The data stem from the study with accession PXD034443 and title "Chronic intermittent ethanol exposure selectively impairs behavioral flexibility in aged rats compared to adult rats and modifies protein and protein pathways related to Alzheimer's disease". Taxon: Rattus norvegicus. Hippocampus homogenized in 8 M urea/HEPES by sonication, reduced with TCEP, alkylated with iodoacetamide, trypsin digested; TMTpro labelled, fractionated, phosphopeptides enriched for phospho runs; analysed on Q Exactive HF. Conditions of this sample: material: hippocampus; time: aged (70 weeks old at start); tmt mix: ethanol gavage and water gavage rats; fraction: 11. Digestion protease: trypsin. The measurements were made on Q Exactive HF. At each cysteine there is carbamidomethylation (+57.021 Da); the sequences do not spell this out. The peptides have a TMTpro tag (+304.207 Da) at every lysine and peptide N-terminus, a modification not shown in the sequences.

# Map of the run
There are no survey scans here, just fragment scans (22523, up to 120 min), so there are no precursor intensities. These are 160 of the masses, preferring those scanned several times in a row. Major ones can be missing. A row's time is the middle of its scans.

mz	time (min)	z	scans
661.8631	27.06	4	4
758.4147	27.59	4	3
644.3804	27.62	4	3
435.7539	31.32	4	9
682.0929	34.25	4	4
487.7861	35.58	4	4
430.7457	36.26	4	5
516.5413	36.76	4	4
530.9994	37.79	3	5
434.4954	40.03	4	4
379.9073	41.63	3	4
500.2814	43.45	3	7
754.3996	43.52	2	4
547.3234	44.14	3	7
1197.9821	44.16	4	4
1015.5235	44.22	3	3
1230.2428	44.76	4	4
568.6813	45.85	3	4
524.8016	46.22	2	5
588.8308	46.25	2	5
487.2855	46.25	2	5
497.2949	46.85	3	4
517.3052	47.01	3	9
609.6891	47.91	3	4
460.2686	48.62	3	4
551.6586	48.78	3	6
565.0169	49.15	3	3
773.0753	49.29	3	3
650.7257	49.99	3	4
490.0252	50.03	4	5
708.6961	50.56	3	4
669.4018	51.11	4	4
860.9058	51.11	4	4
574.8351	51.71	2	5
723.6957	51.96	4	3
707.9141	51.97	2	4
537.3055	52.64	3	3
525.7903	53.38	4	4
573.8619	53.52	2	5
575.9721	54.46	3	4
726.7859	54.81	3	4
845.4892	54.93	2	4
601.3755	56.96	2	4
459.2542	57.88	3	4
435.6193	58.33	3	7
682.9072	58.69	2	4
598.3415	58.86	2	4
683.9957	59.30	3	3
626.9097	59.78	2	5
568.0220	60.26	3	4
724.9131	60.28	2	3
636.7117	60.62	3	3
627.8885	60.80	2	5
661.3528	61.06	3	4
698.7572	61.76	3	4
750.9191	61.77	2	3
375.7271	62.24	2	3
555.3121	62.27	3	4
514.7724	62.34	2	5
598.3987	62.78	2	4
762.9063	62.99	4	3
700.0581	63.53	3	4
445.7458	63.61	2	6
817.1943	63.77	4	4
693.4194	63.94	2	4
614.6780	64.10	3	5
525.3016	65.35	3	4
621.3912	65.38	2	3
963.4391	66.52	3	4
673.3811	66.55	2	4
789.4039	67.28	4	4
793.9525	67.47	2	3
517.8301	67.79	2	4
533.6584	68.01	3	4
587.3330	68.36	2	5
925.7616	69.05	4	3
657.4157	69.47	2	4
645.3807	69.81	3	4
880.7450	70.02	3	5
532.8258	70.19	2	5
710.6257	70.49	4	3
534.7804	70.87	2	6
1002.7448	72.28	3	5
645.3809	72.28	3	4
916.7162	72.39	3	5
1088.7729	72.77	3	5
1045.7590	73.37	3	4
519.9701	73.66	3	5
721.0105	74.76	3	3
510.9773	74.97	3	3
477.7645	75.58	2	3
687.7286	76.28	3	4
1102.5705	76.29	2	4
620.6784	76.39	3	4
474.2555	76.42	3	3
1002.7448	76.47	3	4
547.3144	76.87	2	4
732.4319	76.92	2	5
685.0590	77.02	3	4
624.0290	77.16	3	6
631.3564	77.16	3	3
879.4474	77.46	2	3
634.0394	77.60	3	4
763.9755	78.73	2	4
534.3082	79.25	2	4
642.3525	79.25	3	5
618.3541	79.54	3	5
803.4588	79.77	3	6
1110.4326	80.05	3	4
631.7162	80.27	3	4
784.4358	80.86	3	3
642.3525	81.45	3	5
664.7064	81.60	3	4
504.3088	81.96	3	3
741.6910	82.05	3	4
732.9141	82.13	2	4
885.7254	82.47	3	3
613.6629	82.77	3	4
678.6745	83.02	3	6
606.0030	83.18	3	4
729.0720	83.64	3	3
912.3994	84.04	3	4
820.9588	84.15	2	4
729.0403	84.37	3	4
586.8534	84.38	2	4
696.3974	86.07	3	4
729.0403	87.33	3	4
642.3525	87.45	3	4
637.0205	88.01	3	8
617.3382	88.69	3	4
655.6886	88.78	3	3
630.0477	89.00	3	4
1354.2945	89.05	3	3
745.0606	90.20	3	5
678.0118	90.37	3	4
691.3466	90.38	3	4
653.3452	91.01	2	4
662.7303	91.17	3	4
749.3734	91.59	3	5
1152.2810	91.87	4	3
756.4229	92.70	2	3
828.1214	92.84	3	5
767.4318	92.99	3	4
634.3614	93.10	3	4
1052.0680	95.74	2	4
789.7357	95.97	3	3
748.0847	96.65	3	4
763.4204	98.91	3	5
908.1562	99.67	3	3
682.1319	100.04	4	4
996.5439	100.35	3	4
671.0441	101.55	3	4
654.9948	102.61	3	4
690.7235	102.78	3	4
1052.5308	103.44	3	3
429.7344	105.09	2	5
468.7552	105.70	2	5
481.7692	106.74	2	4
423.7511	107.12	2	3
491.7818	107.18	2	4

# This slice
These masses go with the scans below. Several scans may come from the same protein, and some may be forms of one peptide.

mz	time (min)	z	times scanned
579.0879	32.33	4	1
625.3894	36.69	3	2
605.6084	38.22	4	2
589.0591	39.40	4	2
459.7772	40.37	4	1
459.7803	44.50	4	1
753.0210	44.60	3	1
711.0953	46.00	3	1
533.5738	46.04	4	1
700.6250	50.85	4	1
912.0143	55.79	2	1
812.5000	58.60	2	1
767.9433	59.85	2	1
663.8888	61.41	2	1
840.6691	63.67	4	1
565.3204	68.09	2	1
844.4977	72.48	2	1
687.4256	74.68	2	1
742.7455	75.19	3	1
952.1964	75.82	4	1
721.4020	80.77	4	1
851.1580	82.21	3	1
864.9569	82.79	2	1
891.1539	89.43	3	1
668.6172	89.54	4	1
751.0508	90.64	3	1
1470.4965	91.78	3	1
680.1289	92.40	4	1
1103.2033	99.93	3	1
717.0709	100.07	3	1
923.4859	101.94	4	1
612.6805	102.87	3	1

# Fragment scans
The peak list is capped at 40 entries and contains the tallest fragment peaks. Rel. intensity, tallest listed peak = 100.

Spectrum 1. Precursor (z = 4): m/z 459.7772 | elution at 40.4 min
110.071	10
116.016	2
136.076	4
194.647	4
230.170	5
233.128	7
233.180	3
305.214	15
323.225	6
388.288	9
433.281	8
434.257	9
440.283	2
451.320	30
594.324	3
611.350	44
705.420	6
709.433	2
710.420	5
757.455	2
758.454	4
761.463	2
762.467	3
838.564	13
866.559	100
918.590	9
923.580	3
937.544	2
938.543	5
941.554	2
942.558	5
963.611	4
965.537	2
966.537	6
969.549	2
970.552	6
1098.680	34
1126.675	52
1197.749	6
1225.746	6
Suggested sequence: EKPYVCK 99%
Interpreted peaks:
866.559  b2
1126.675  b4
611.350  y2
1098.680  a4
451.320  y1
305.214  intact tag
838.564  a2
434.257  b1
1197.749  a5
1225.746  b5
710.420  y3
963.611  b3
136.076  imm Y
594.324  y2-NH3

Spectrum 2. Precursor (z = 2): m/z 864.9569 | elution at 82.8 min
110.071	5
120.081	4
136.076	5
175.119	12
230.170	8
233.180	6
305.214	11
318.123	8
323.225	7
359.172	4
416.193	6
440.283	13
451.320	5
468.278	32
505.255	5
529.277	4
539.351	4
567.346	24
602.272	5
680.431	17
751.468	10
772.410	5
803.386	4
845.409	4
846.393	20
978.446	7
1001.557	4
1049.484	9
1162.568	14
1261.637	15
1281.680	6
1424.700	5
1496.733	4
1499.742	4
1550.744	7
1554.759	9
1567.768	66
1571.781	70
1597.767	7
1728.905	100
Suggested sequence: YVLADPFNGICR 99%
Interpreted peaks:
1728.905  p
468.278  b1
567.346  b2
846.393  y7-NH3
680.431  b3
1261.637  y11
1162.568  y10
440.283  a1
175.119  y1
305.214  intact tag
751.468  b4
1049.484  y9
318.123  y2-NH3
978.446  y8
1281.680  b9
416.193  PFNG internal
602.272  y5-NH3
505.255  y4
136.076  imm Y
539.351  a2
529.277  PFNGI internal
359.172  PFN internal
120.081  imm F

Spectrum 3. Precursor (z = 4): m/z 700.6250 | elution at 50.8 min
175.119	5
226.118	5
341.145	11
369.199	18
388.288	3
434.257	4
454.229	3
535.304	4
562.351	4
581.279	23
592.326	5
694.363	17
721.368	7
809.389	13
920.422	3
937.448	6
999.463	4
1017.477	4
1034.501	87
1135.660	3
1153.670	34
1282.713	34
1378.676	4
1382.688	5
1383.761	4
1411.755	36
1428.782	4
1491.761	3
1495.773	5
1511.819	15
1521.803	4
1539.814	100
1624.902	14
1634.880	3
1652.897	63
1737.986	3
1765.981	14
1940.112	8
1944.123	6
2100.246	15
Suggested sequence: ETGEKEEQLIPQDIPDGHR 99%
Interpreted peaks:
1539.814  b8
1034.501  y9
1652.897  b9
1411.755  b7
1282.713  b6
1153.670  b5
581.279  y5
369.199  y3
694.363  y6
1511.819  a8
1765.981  b10
1624.902  a9
809.389  y7
341.145  PQD internal
721.368  b4
937.448  y8
592.326  b3
175.119  y1
226.118  PQ internal
1521.803  b8-H2O
562.351  EK internal
1383.761  a7
434.257  b1
1017.477  y9-NH3
535.304  b2
1737.986  a10
920.422  y8-NH3
1634.880  b9-H2O
454.229  IPQD internal
1135.660  b5-H2O

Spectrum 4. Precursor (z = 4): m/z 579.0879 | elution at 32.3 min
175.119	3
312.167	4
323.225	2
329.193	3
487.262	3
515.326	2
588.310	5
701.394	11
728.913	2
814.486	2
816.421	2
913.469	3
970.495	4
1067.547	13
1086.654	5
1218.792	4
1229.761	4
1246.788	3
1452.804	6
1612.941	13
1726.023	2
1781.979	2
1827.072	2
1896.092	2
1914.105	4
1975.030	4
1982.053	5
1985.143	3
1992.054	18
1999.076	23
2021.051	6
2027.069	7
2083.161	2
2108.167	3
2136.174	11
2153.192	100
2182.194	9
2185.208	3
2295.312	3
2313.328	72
Suggested sequence: RAPGQKPGPDLTSAPGR 99%
Interpreted peaks:
2313.328  p
1612.941  b10
1067.547  y11
701.394  y7
588.310  y6
312.167  y3-NH3
1218.792  a6
1229.761  b6-NH3
1914.105  b13
970.495  y10
487.262  y5
1246.788  b6
913.469  y9
175.119  y1
1985.143  b14
329.193  y3
1896.092  b13-H2O
1827.072  b12
1781.979  y15
814.486  b5
515.326  b2-NH3
1726.023  b11
816.421  y8

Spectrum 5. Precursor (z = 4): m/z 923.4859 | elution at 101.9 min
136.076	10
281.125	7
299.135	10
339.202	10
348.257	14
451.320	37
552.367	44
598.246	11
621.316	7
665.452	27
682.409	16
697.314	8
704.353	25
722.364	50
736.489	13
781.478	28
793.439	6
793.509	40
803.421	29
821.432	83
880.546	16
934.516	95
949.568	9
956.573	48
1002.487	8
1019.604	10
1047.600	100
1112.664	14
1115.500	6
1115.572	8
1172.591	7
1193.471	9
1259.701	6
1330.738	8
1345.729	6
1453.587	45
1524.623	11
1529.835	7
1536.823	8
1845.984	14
Suggested sequence: DSNTVLLPSNPSDVTSMVAQAM(+15.99)GVYGALTK 95%
Interpreted peaks:
1047.600  b7
934.516  b6
821.432  b5
722.364  b4
956.573  y6
552.367  y2
793.509  y5
451.320  y1
803.421  b5-H2O
665.452  y3
704.353  b4-H2O
1112.664  y8
736.489  y4
598.246  PSNPSD internal
1019.604  a7
299.135  PSN internal
136.076  imm Y
1330.738  y10
621.316  b3
281.125  PSN-H2O internal
793.439  a5
1345.729  b10
1259.701  y9
Probably mixed in: YTIVVSATASDAAPLQYLAPYSGCSMGEYFR (4+), giving b3 682.409, b4 781.478, b5 880.546, y10 1193.471, y12 1453.587, y13 1524.623

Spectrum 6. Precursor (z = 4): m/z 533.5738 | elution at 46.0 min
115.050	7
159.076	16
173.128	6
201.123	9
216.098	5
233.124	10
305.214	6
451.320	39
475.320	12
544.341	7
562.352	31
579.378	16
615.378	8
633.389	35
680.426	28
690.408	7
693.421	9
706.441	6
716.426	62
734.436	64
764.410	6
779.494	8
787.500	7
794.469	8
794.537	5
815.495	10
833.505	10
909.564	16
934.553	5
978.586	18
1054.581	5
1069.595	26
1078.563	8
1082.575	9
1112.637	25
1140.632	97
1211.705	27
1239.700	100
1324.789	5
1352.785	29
Suggested sequence: GKDCAVIVTQK 99%
Interpreted peaks:
1239.700  b6
1140.632  b5
451.320  y1
562.352  y2-NH3
1352.785  b7
680.426  y3
1211.705  a6
1069.595  b4
1112.637  a5
909.564  b3
579.378  y2
201.123  VT internal
779.494  y4
173.128  VT-CO internal
305.214  intact tag
794.537  b2
1324.789  a7

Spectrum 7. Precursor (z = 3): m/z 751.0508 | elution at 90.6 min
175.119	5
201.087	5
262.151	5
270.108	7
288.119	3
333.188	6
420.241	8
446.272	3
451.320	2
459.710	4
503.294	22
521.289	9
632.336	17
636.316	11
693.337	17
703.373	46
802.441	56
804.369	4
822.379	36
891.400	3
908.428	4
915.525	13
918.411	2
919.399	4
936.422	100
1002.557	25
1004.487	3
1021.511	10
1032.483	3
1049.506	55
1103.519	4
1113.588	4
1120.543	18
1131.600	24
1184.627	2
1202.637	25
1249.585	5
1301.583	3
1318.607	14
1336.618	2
Suggested sequence: DTN(+0.98)GENIAESLVAEGLASR 99%
Interpreted peaks:
936.422  b6
802.441  y8
1049.506  b7
703.373  y7
822.379  b5
1202.637  y12
1002.557  y10
1131.600  y11
503.294  y5
1120.543  b8
632.336  y6
693.337  b4
1318.607  b10-H2O
915.525  y9
636.316  b3
1021.511  a7
521.289  b2
420.241  b1
270.108  AES-H2O internal
333.188  y3
175.119  y1
262.151  y2
201.087  AE internal
1249.585  b9
919.399  b6-NH3
804.369  b5-H2O
908.428  a6
1103.519  b8-NH3
1113.588  y11-H2O
1032.483  b7-NH3
446.272  y4
288.119  AES internal
1336.618  b10
1184.627  y12-H2O
918.411  b6-H2O

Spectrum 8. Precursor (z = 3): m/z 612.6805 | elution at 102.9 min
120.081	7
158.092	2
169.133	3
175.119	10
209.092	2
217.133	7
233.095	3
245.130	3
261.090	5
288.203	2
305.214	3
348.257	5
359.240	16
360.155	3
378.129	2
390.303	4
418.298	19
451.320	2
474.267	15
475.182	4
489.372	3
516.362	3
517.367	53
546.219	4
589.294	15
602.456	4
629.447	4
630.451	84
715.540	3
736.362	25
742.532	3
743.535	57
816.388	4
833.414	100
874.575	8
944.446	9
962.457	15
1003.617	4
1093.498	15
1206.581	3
Suggested sequence: LVILMEPFDDALR 99%
Interpreted peaks:
833.414  y7
630.451  b3
743.535  b4
517.367  b2
736.362  y6
418.298  b1
359.240  y3
589.294  y5
962.457  y8
474.267  y4
1093.498  y9
175.119  y1
944.446  y8-H2O
874.575  b5
120.081  imm F
261.090  ME internal
1003.617  b6
390.303  a1
816.388  y7-NH3
546.219  PFDDA internal
602.456  a3
475.182  PFDD internal
1206.581  y10
245.130  LM internal
715.540  a4
360.155  PFD internal
489.372  a2
233.095  ME-CO internal
305.214  intact tag
288.203  y2
158.092  y1-NH3
378.129  FDD internal

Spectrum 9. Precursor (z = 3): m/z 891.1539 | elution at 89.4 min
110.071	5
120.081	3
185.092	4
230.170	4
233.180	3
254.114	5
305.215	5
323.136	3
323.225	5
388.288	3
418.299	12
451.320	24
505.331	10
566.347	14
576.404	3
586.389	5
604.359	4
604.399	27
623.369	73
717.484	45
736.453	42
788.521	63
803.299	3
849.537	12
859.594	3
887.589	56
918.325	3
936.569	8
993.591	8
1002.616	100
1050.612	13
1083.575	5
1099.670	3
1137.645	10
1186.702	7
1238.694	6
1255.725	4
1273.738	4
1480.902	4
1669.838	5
Suggested sequence: LSVLAVDPSSCTSGGSLLGDK 99%
Interpreted peaks:
1002.616  b7
623.369  y3
788.521  b5
887.589  b6
717.484  b4
736.453  y4
604.399  b3
451.320  y1
566.347  y2
1050.612  y8
849.537  y5
418.299  b1
1137.645  y9
505.331  b2
993.591  y7
936.569  y6
1186.702  b9
1238.694  y10
305.215  intact tag
586.389  b3-H2O
1669.838  y14
1255.725  b10-H2O
185.092  PS internal
1273.738  b10
859.594  a6
1099.670  b8
576.404  a3

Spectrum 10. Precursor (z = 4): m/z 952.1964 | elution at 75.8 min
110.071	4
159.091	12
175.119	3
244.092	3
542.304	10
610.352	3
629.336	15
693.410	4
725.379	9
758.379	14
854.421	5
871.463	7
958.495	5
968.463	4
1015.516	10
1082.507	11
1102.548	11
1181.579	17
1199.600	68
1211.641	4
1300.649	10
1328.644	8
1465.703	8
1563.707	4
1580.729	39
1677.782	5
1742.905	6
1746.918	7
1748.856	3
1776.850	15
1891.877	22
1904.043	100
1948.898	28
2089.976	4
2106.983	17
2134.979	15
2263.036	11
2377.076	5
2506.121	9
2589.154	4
Suggested sequence: SFADENNVFHDPVDGWQNETPSGSLESPAQAR 99%
Interpreted peaks:
1199.600  y12
1580.729  b11
1948.898  b15
1891.877  b14
2106.983  a16
1181.579  b8
1776.850  b13
629.336  y6
2134.979  b16
758.379  y7
159.091  imm W
1082.507  b7
2263.036  b17
1102.548  y11
1015.516  y10
542.304  y5
1300.649  y13
725.379  b4
2506.121  b19
1328.644  b9
1465.703  b10
871.463  y8
958.495  y9
2377.076  b18
854.421  b5
1677.782  b12
968.463  b6
110.071  imm H
1563.707  b11-NH3
2589.154  b20-H2O
1748.856  a13
244.092  EN internal
175.119  y1
610.352  b3

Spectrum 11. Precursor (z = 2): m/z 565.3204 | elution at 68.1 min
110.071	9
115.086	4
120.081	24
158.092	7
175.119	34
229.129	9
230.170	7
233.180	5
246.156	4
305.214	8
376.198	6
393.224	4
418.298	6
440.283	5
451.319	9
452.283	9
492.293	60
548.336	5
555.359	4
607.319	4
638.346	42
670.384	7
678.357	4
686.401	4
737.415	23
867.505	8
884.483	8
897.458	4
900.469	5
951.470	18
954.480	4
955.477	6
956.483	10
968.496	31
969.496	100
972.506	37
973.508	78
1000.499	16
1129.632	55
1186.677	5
Suggested sequence: FADVFAR 99%
Interpreted peaks:
492.293  y4
1129.632  p
638.346  b3
175.119  y1
120.081  imm F
737.415  b4
452.283  b1
229.129  y2-NH3
884.483  b5
305.214  intact tag
158.092  y1-NH3
376.198  y3-NH3
678.357  y6
393.224  y3
246.156  y2
607.319  y5

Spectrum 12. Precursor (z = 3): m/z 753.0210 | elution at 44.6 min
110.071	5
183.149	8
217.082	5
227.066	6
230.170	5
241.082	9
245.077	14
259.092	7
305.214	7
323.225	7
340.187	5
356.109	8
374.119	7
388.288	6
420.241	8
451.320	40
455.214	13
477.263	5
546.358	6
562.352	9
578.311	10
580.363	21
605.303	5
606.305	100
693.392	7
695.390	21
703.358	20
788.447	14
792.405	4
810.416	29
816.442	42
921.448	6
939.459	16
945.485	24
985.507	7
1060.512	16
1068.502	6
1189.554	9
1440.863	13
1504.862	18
Suggested sequence: DGEPIEN(+0.98)EEEDDEK 99%
Interpreted peaks:
606.305  b3
816.442  b5
451.320  y1
810.416  y4
945.485  b6
695.390  y3
580.363  y2
703.358  b4
1060.512  b7
939.459  y5
788.447  a5
245.077  EN(+0.98) internal
455.214  PIEN(+0.98) internal
578.311  a3
1189.554  b8
562.352  y2-H2O
241.082  EE-H2O internal
356.109  EN(+0.98)E-H2O internal
420.241  b1
305.214  intact tag
259.092  EE internal
374.119  EN(+0.98)E internal
1068.502  y6
227.066  EN(+0.98)-H2O internal
921.448  y5-H2O
217.082  EN(+0.98)-CO internal
340.187  EPI internal
477.263  b2
792.405  y4-H2O

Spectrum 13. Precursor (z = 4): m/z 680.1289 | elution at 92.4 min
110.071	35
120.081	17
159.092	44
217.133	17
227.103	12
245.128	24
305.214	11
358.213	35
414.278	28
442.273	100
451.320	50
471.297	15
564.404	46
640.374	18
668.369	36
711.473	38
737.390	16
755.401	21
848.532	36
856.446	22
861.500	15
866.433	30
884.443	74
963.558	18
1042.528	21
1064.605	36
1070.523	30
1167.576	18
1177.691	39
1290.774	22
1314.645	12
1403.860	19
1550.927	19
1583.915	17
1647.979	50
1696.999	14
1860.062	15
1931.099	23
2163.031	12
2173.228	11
Suggested sequence: HPESEWPFLIITDHFLK 99%
Interpreted peaks:
442.273  b1
884.443  b5
451.320  y1
1647.979  y11
564.404  y2
159.092  imm W
1177.691  y7
711.473  y3
668.369  b3
1064.605  y6
848.532  y4
110.071  imm H
358.213  PFL internal
1070.523  b6
866.433  b5-H2O
414.278  a1
245.128  PF internal
1290.774  y8
856.446  a5
755.401  b4
1042.528  a6
1550.927  y10
1403.860  y9
640.374  a3
963.558  y5
1167.576  b7
120.081  imm F
217.133  PF-CO internal
737.390  b4-H2O
471.297  PFLI internal
1314.645  b8
227.103  PE internal
305.214  intact tag

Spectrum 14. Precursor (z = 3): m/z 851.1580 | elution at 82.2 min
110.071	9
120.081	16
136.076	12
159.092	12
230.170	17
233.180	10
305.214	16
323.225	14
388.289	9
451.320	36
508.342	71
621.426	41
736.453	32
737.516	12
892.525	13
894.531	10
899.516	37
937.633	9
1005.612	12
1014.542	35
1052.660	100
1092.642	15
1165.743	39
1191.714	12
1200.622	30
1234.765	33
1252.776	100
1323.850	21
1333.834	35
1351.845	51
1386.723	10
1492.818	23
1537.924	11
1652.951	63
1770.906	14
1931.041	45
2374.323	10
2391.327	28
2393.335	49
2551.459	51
Suggested sequence: KSLDISVWDYDIGK 99%
Interpreted peaks:
1252.776  b6
1052.660  b4
508.342  y2
1652.951  b9
2551.459  p
1351.845  b7
1931.041  b11
621.426  y3
1165.743  b5
899.516  y5
451.320  y1
1333.834  b7-H2O
1014.542  y6
1234.765  b6-H2O
736.453  y4
1200.622  y7
1323.850  a7
305.214  intact tag
159.092  imm W
136.076  imm Y
737.516  b1
1537.924  b8
1386.723  y9
937.633  b3

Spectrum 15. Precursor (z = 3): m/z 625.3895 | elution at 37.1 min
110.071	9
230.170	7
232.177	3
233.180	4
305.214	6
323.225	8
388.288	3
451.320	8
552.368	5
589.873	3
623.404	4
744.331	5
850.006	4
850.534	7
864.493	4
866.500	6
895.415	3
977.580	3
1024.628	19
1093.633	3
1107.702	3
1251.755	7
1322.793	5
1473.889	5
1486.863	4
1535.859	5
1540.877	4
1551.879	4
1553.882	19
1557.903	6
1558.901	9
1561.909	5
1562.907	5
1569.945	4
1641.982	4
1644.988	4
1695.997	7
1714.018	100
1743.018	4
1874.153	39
Suggested sequence: TKADINATK 99%
Interpreted peaks:
1874.153  p
1024.628  b4
451.320  y1
850.534  y5
1251.755  b6
305.214  intact tag
552.368  y2
1322.793  b7
623.404  y3

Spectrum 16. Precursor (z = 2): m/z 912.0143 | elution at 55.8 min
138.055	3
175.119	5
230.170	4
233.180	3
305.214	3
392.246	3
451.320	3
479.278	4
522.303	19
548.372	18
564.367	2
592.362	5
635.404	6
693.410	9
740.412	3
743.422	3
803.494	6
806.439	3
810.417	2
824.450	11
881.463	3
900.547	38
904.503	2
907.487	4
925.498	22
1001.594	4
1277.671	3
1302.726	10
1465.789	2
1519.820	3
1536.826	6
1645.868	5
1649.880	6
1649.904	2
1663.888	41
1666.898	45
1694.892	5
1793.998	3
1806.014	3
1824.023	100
Suggested sequence: no confident match

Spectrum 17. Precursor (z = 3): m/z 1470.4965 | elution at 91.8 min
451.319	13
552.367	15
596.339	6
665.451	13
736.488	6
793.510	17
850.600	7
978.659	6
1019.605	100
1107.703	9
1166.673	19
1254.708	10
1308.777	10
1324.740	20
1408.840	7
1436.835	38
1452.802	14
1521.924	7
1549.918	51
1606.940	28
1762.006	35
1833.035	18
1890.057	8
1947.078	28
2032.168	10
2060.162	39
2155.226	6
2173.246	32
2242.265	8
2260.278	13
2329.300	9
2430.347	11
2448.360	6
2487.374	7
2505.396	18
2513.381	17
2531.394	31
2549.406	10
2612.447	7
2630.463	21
Suggested sequence: IKQESNQIGPEGGILSSTTVPLVQASFPEGALTK 99%
Interpreted peaks:
1019.605  y7
1549.918  b8
2060.162  b14
1436.835  b7
1762.006  y14
2173.246  b15
2531.394  b19-H2O
1947.078  b13
1606.940  b9
2630.463  b20-H2O
1324.740  y10
1166.673  y8
1833.035  b11
793.510  y5
552.367  y2
1452.802  y11
2260.278  b16
451.319  y1
665.451  y3
2430.347  b18-H2O
2549.406  b19
2032.168  a14
1308.777  b6
1107.703  b4
2329.300  b17-H2O
1890.057  b12
2242.265  b16-H2O
1521.924  a8
1408.840  a7
850.600  b2
2448.360  b18
736.488  y4
2155.226  b15-H2O
978.659  b3
596.339  PLVQAS internal

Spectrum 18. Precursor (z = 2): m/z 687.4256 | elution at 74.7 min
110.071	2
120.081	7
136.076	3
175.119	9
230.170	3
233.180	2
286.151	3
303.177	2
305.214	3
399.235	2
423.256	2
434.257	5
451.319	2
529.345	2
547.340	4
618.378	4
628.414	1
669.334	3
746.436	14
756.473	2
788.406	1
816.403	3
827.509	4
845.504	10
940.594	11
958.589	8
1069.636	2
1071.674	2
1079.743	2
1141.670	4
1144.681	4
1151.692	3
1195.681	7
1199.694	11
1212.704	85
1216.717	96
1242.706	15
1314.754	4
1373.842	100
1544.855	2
Suggested sequence: ELAQVLLQR 99%
Interpreted peaks:
1373.842  p
746.436  b4
940.594  y8
845.504  b5
175.119  y1
958.589  b6
434.257  b1
827.509  y7
618.378  b3
547.340  b2
286.151  y2-NH3
305.214  intact tag
1071.674  b7
756.473  y6
303.177  y2
529.345  y4
399.235  y3-NH3
628.414  y5

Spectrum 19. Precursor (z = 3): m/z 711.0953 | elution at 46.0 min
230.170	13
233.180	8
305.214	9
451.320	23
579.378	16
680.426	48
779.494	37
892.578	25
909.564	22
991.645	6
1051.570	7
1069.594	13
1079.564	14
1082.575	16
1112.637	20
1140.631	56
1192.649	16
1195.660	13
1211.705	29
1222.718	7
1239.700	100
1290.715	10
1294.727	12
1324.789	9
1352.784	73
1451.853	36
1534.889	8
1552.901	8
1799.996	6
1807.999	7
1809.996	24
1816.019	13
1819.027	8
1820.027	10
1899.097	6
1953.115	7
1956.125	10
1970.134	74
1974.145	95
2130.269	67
Same neutral mass as scan 6, at another charge and at about the same time. Shared peaks include that scan's b4, b5, b6, b7, y1, y2, y3 and y4.
Suggested sequence: GKDCAVIVTQK 99%
Interpreted peaks:
1239.700  b6
1352.784  b7
1140.631  b5
680.426  y3
779.494  y4
1451.853  b8
1211.705  a6
892.578  y5
451.320  y1
909.564  b3
1112.637  a5
579.378  y2
1069.594  b4
1324.789  a7
305.214  intact tag
1552.901  b9
1534.889  b9-H2O
1222.718  y8
991.645  y6

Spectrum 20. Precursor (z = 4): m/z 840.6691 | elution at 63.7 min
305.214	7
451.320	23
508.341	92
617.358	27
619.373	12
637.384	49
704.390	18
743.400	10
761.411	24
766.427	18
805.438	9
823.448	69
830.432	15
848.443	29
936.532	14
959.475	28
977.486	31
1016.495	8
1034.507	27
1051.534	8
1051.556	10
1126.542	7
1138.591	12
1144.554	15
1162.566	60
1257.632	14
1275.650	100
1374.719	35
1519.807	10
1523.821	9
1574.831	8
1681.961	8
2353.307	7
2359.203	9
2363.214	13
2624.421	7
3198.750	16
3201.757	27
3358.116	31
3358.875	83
Suggested sequence: PSQSGSEGQLVLSSSQSEESDLGEEGK 55%; alternatively SPQSGSEGQLVLSSSQSEESDLGEEGK 45%
These differ by one swap of neighbours.
Interpreted peaks, assuming the first:
1275.650  b10
508.341  y2
823.448  y5
1162.566  b9
637.384  y3
1374.719  b11
977.486  b7
848.443  b6
959.475  b7-H2O
617.358  b3
1034.507  b8
761.411  b5
451.320  y1
704.390  b4
766.427  y4
1144.554  b9-H2O
830.432  b6-H2O
1257.632  b10-H2O
936.532  y6
1138.591  y8
619.373  y3-H2O
743.400  b5-H2O
1051.556  y7
805.438  y5-H2O
1016.495  b8-H2O
1574.831  b13
305.214  intact tag

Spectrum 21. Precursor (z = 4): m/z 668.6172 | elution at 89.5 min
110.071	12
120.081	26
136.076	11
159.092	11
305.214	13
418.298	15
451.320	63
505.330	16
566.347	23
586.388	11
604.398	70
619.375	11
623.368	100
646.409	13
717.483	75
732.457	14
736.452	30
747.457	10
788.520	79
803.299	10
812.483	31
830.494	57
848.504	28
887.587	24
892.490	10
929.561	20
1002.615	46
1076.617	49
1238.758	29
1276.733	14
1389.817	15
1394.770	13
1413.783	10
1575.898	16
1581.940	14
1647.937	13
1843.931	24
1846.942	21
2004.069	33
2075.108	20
Same neutral mass as scan 9, at another charge and at about the same time. Recurring here: that scan's b4, b5, b6, b7, y1, y2, y3 and y4.
Suggested sequence: LSVLAVDPSSCTSGGSLLGDK 99%
Interpreted peaks:
623.368  y3
788.520  b5
717.483  b4
604.398  b3
451.320  y1
1002.615  b7
736.452  y4
887.587  b6
566.347  y2
505.330  b2
418.298  b1
305.214  intact tag
586.388  b3-H2O

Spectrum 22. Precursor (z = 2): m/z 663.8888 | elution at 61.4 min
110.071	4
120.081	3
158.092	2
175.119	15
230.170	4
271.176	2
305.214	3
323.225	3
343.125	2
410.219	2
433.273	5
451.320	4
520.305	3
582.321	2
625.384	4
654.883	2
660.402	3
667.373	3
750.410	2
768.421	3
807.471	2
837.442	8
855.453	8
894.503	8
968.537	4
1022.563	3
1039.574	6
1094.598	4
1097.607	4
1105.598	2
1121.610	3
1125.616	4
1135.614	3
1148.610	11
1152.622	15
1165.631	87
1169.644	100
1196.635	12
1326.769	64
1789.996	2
Suggested sequence: QSFTSLALR 99%
Interpreted peaks:
1326.769  p
175.119  y1
855.453  b5
837.442  b5-H2O
894.503  y8
1039.574  b7
433.273  b1
968.537  b6
660.402  y6
120.081  imm F
305.214  intact tag
768.421  b4
667.373  b3
520.305  b2
807.471  y7
750.410  b4-H2O
271.176  y2-NH3
158.092  y1-NH3
654.883  p-H2O^2+

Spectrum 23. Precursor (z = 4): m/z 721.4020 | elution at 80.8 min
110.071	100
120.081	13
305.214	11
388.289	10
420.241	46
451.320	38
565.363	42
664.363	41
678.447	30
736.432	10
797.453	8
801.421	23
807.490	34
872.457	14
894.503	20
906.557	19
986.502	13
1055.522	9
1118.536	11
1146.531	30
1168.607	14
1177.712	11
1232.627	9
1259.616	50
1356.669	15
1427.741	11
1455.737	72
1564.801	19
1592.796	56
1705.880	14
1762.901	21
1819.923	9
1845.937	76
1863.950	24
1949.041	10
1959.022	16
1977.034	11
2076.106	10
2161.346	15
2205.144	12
Suggested sequence: DPFHANCLPVHIGTLVELNK 99%
Interpreted peaks:
110.071  imm H
1845.937  b14-H2O
1455.737  b10
1592.796  b11
1259.616  b8
420.241  b1
565.363  y2
664.363  b3
451.320  y1
807.490  y4
678.447  y3
1146.531  b7
1863.950  b14
801.421  b4
1762.901  b13
1564.801  a11
906.557  y5
1959.022  b15-H2O
1356.669  b9
872.457  b5
1705.880  b12
120.081  imm F
986.502  b6
2205.144  b17
1177.712  y8
1427.741  a10
305.214  intact tag
1977.034  b15
1118.536  a7
2076.106  b16
1949.041  a15

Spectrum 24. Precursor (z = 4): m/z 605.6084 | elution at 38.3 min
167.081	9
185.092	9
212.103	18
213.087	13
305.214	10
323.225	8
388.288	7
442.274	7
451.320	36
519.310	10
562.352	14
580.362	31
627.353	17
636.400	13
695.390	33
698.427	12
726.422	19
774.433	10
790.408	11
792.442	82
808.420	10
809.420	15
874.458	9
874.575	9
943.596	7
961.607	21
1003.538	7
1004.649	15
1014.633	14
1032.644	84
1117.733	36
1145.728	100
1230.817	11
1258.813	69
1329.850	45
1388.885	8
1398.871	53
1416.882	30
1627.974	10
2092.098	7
Suggested sequence: KHSAILASPNPDEK 99%
Interpreted peaks:
1145.728  b5
1032.644  b4
792.442  y4
1258.813  b6
1398.871  b8-H2O
1329.850  b7
451.320  y1
1117.733  a5
695.390  y3
580.362  y2
1416.882  b8
961.607  b3
212.103  PN internal
1004.649  a4
1014.633  b4-H2O
562.352  y2-H2O
213.087  PD internal
1230.817  a6
1627.974  b10
305.214  intact tag
774.433  y4-H2O
874.575  b2
185.092  SP internal
167.081  SP-H2O internal
1388.885  a8
943.596  b3-H2O
1003.538  y6

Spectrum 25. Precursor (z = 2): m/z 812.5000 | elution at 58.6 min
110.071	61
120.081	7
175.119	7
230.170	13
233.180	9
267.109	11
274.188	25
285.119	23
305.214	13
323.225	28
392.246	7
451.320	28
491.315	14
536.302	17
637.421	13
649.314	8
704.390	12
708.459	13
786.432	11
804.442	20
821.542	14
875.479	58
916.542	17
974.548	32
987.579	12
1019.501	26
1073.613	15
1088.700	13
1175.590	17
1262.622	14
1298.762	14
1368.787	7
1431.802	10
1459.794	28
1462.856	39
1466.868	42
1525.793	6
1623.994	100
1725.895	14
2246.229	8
Suggested sequence: SGSPAVLASVK 99%
Interpreted peaks:
1623.994  p
451.320  y1
536.302  b3
916.542  b7
821.542  y5
637.421  y3
708.459  y4
305.214  intact tag
1088.700  y8
987.579  b8
704.390  b5
392.246  b1

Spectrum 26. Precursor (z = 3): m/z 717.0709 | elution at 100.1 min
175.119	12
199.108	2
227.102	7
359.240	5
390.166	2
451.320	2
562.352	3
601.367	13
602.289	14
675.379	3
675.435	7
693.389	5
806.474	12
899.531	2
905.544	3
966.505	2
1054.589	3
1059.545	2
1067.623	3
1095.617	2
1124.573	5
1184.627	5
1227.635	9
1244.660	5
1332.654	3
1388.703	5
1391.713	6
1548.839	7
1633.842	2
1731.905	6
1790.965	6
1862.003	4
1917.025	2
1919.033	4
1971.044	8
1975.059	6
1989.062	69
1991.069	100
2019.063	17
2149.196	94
Suggested sequence: unknown

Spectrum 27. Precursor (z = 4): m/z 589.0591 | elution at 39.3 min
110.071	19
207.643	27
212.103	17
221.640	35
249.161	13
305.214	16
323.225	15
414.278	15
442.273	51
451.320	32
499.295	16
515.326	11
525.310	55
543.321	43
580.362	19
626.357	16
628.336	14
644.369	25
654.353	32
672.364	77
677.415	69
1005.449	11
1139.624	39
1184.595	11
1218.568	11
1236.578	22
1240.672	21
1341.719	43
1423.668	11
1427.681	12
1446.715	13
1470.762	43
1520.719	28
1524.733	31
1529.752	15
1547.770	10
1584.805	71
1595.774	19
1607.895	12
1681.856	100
Suggested sequence: unassigned

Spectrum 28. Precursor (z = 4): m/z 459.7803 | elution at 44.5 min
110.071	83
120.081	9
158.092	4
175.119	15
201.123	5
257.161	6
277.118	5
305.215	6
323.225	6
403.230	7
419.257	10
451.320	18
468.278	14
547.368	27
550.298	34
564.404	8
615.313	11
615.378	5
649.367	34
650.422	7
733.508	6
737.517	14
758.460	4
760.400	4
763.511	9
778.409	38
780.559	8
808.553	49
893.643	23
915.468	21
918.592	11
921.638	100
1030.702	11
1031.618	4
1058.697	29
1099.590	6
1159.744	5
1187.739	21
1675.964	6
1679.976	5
Suggested sequence: KAIHEVFEVR 99%
Interpreted peaks:
921.638  b3
110.071  imm H
808.553  b2
778.409  y6
649.367  y5
550.298  y4
1058.697  b4
893.643  a3
1187.739  b5
915.468  y7
175.119  y1
737.517  b1
1030.702  a4
120.081  imm F
780.559  a2
403.230  y3
1099.590  y9
305.215  intact tag
257.161  y2-NH3
277.118  FE internal
1159.744  a5
760.400  y6-H2O
158.092  y1-NH3

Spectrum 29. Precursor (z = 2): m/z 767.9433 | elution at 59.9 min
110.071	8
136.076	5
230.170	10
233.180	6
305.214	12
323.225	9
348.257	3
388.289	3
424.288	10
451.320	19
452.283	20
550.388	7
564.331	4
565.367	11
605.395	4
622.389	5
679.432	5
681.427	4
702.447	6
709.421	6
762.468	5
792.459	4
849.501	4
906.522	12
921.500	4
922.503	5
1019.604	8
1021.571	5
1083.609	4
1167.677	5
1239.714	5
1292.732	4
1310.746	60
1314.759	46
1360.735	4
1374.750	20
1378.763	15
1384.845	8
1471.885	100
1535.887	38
Suggested sequence: FLGSM(+15.99)EVK 99%
Interpreted peaks:
452.283  b1
451.320  y1
906.522  y6-CH4SO
305.214  intact tag
565.367  b2
424.288  a1
1019.604  y7-CH4SO
550.388  y2
709.421  b4
762.468  y4-CH4SO
679.432  y3
622.389  b3
681.427  a4
849.501  y5-CH4SO
921.500  b6-CH4SO
1083.609  y7
792.459  b5-CH4SO

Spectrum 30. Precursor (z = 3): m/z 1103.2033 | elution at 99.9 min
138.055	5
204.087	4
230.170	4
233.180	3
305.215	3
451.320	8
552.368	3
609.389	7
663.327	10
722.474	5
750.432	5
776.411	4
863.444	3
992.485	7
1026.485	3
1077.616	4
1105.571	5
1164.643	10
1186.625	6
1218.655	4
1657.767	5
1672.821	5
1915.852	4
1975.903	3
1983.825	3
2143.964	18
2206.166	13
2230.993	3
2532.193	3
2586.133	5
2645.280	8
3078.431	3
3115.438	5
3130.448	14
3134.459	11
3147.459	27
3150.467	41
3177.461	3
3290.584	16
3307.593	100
Suggested sequence: NEDLSELLNGMDEELDSPEELGTK, carrying a sodium ion in place of a proton (+21.982 Da) at an undetermined site 90%
Interpreted peaks:
3307.593  p
2143.964  b16
663.327  b3
1164.643  y8
451.320  y1
2645.280  y21
609.389  y3
992.485  b6
1105.571  b7
2586.133  b20
1672.821  y12
722.474  y4
1077.616  y7
1915.852  b14
776.411  b4
1218.655  b8
305.215  intact tag
2532.193  y20
1975.903  y15
2230.993  b17
552.368  y2
863.444  b5

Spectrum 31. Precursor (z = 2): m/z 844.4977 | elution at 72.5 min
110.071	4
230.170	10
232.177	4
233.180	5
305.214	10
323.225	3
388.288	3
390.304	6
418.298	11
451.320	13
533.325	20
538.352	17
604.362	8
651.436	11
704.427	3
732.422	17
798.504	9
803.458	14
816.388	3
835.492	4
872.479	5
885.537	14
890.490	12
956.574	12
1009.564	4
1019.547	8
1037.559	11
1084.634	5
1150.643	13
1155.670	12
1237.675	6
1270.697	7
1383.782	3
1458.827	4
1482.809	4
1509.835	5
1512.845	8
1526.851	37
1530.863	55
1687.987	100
Suggested sequence: LDAQASFLSK 99%
Interpreted peaks:
1687.987  p
533.325  b2
732.422  b4
538.352  y2
803.458  b5
885.537  y5
451.320  y1
1150.643  b8
956.574  y6
890.490  b6
1155.670  y8
1037.559  b7
418.298  b1
651.436  y3
305.214  intact tag
798.504  y4
604.362  b3
1019.547  b7-H2O
1270.697  y9
1237.675  b9
390.304  a1
1084.634  y7
872.479  b6-H2O
1009.564  a7
835.492  p-H2O^2+
704.427  a4

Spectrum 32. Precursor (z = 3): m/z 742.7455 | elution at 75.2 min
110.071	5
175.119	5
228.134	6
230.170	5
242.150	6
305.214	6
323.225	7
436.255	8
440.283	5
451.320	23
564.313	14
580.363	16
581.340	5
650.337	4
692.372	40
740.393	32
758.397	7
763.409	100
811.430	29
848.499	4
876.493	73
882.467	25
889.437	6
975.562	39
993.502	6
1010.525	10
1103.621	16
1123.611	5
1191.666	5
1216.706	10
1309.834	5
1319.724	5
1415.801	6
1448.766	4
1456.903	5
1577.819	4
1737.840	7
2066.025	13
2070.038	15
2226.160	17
Suggested sequence: MQQALVQLQAACEK 99%
Interpreted peaks:
763.409  b4
876.493  b5
692.372  b3
975.562  b6
740.393  y3
811.430  y4
882.467  y5
451.320  y1
580.363  y2
1103.621  b7
564.313  b2
1010.525  y6
1216.706  b8
436.255  b1
228.134  VQ internal
242.150  QL internal
1415.801  b10
305.214  intact tag
993.502  y6-NH3
1123.611  y7
848.499  a5

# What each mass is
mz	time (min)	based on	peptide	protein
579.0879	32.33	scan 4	RAPGQKPGPDLTSAPGR	Rph3a
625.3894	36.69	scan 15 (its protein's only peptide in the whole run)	TKADINATK	Cdr2l (rests on one peptide)
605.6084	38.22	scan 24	KHSAILASPNPDEK	Stx1a
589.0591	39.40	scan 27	unknown	-
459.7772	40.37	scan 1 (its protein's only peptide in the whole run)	EKPYVCK	a variant or close relative of Zscan12 (rests on one peptide)
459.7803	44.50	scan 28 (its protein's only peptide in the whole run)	KAIHEVFEVR	a variant or close relative of Rragc (rests on one peptide)
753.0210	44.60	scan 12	DGEPIEN(+0.98)EEEDDEK	Ncam1
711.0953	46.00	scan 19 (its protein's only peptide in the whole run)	GKDCAVIVTQK	Psma6 (rests on one peptide)
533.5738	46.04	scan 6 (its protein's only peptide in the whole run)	GKDCAVIVTQK	Psma6 (rests on one peptide)
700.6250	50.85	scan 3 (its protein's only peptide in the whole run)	ETGEKEEQLIPQDIPDGHR	Fam117b (rests on one peptide)
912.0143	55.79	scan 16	unknown	-
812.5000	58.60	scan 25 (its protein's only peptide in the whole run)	SGSPAVLASVK	Nup210 (rests on one peptide)
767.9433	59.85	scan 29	FLGSM(+15.99)EVK	Appl1
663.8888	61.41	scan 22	QSFTSLALR	Ank3
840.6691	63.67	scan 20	PSQSGSEGQLVLSSSQSEESDLGEEGK (uncertain)	Appl1, if the peptide is right
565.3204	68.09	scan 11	FADVFAR	Amacr
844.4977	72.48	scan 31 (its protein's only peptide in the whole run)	LDAQASFLSK	Itih1 (rests on one peptide)
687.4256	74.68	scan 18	ELAQVLLQR	Mmaa
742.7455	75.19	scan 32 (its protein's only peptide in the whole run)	MQQALVQLQAACEK	Amot (rests on one peptide)
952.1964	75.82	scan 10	SFADENNVFHDPVDGWQNETPSGSLESPAQAR	Ank3
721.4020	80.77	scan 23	DPFHANCLPVHIGTLVELNK	Cdc16
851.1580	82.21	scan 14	KSLDISVWDYDIGK	Rph3a
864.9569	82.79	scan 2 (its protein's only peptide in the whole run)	YVLADPFNGICR	Mfsd6 (rests on one peptide)
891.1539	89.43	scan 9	LSVLAVDPSSCTSGGSLLGDK	Mmaa
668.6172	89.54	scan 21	LSVLAVDPSSCTSGGSLLGDK	Mmaa
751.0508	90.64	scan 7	DTN(+0.98)GENIAESLVAEGLASR	Snd1
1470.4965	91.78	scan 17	IKQESNQIGPEGGILSSTTVPLVQASFPEGALTK	Ank3
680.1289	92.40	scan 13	HPESEWPFLIITDHFLK	Atxn10
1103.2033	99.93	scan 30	NEDLSELLNGMDEELDSPEELGTK with a sodium ion in place of a proton (+21.982 Da) (unlocalised)	Ank3
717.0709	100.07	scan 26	unknown	-
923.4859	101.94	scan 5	DSNTVLLPSNPSDVTSMVAQAM(+15.99)GVYGALTK	Stoml2
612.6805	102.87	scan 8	LVILMEPFDDALR	Acsl6

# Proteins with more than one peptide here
- Scans 4 and 14: 2 peptides of Rabphilin-3A (Rph3a, P47709). These scans cover residues 207-223 and 623-636 of its 684 residues.
- Scans 9, 18 and 21: 2 peptides of Metabolism of cobalamin associated A (Mmaa, A0ABK0LT57). These scans cover residues 114-122 and 171-191 of its 425 residues.
- Scans 10, 17, 22 and 30: 4 peptides of Ankyrin-3 (Ank3, O70511). These scans cover residues 1105-1128, 1148-1181, 1457-1465 and 2431-2462 of its 2622 residues.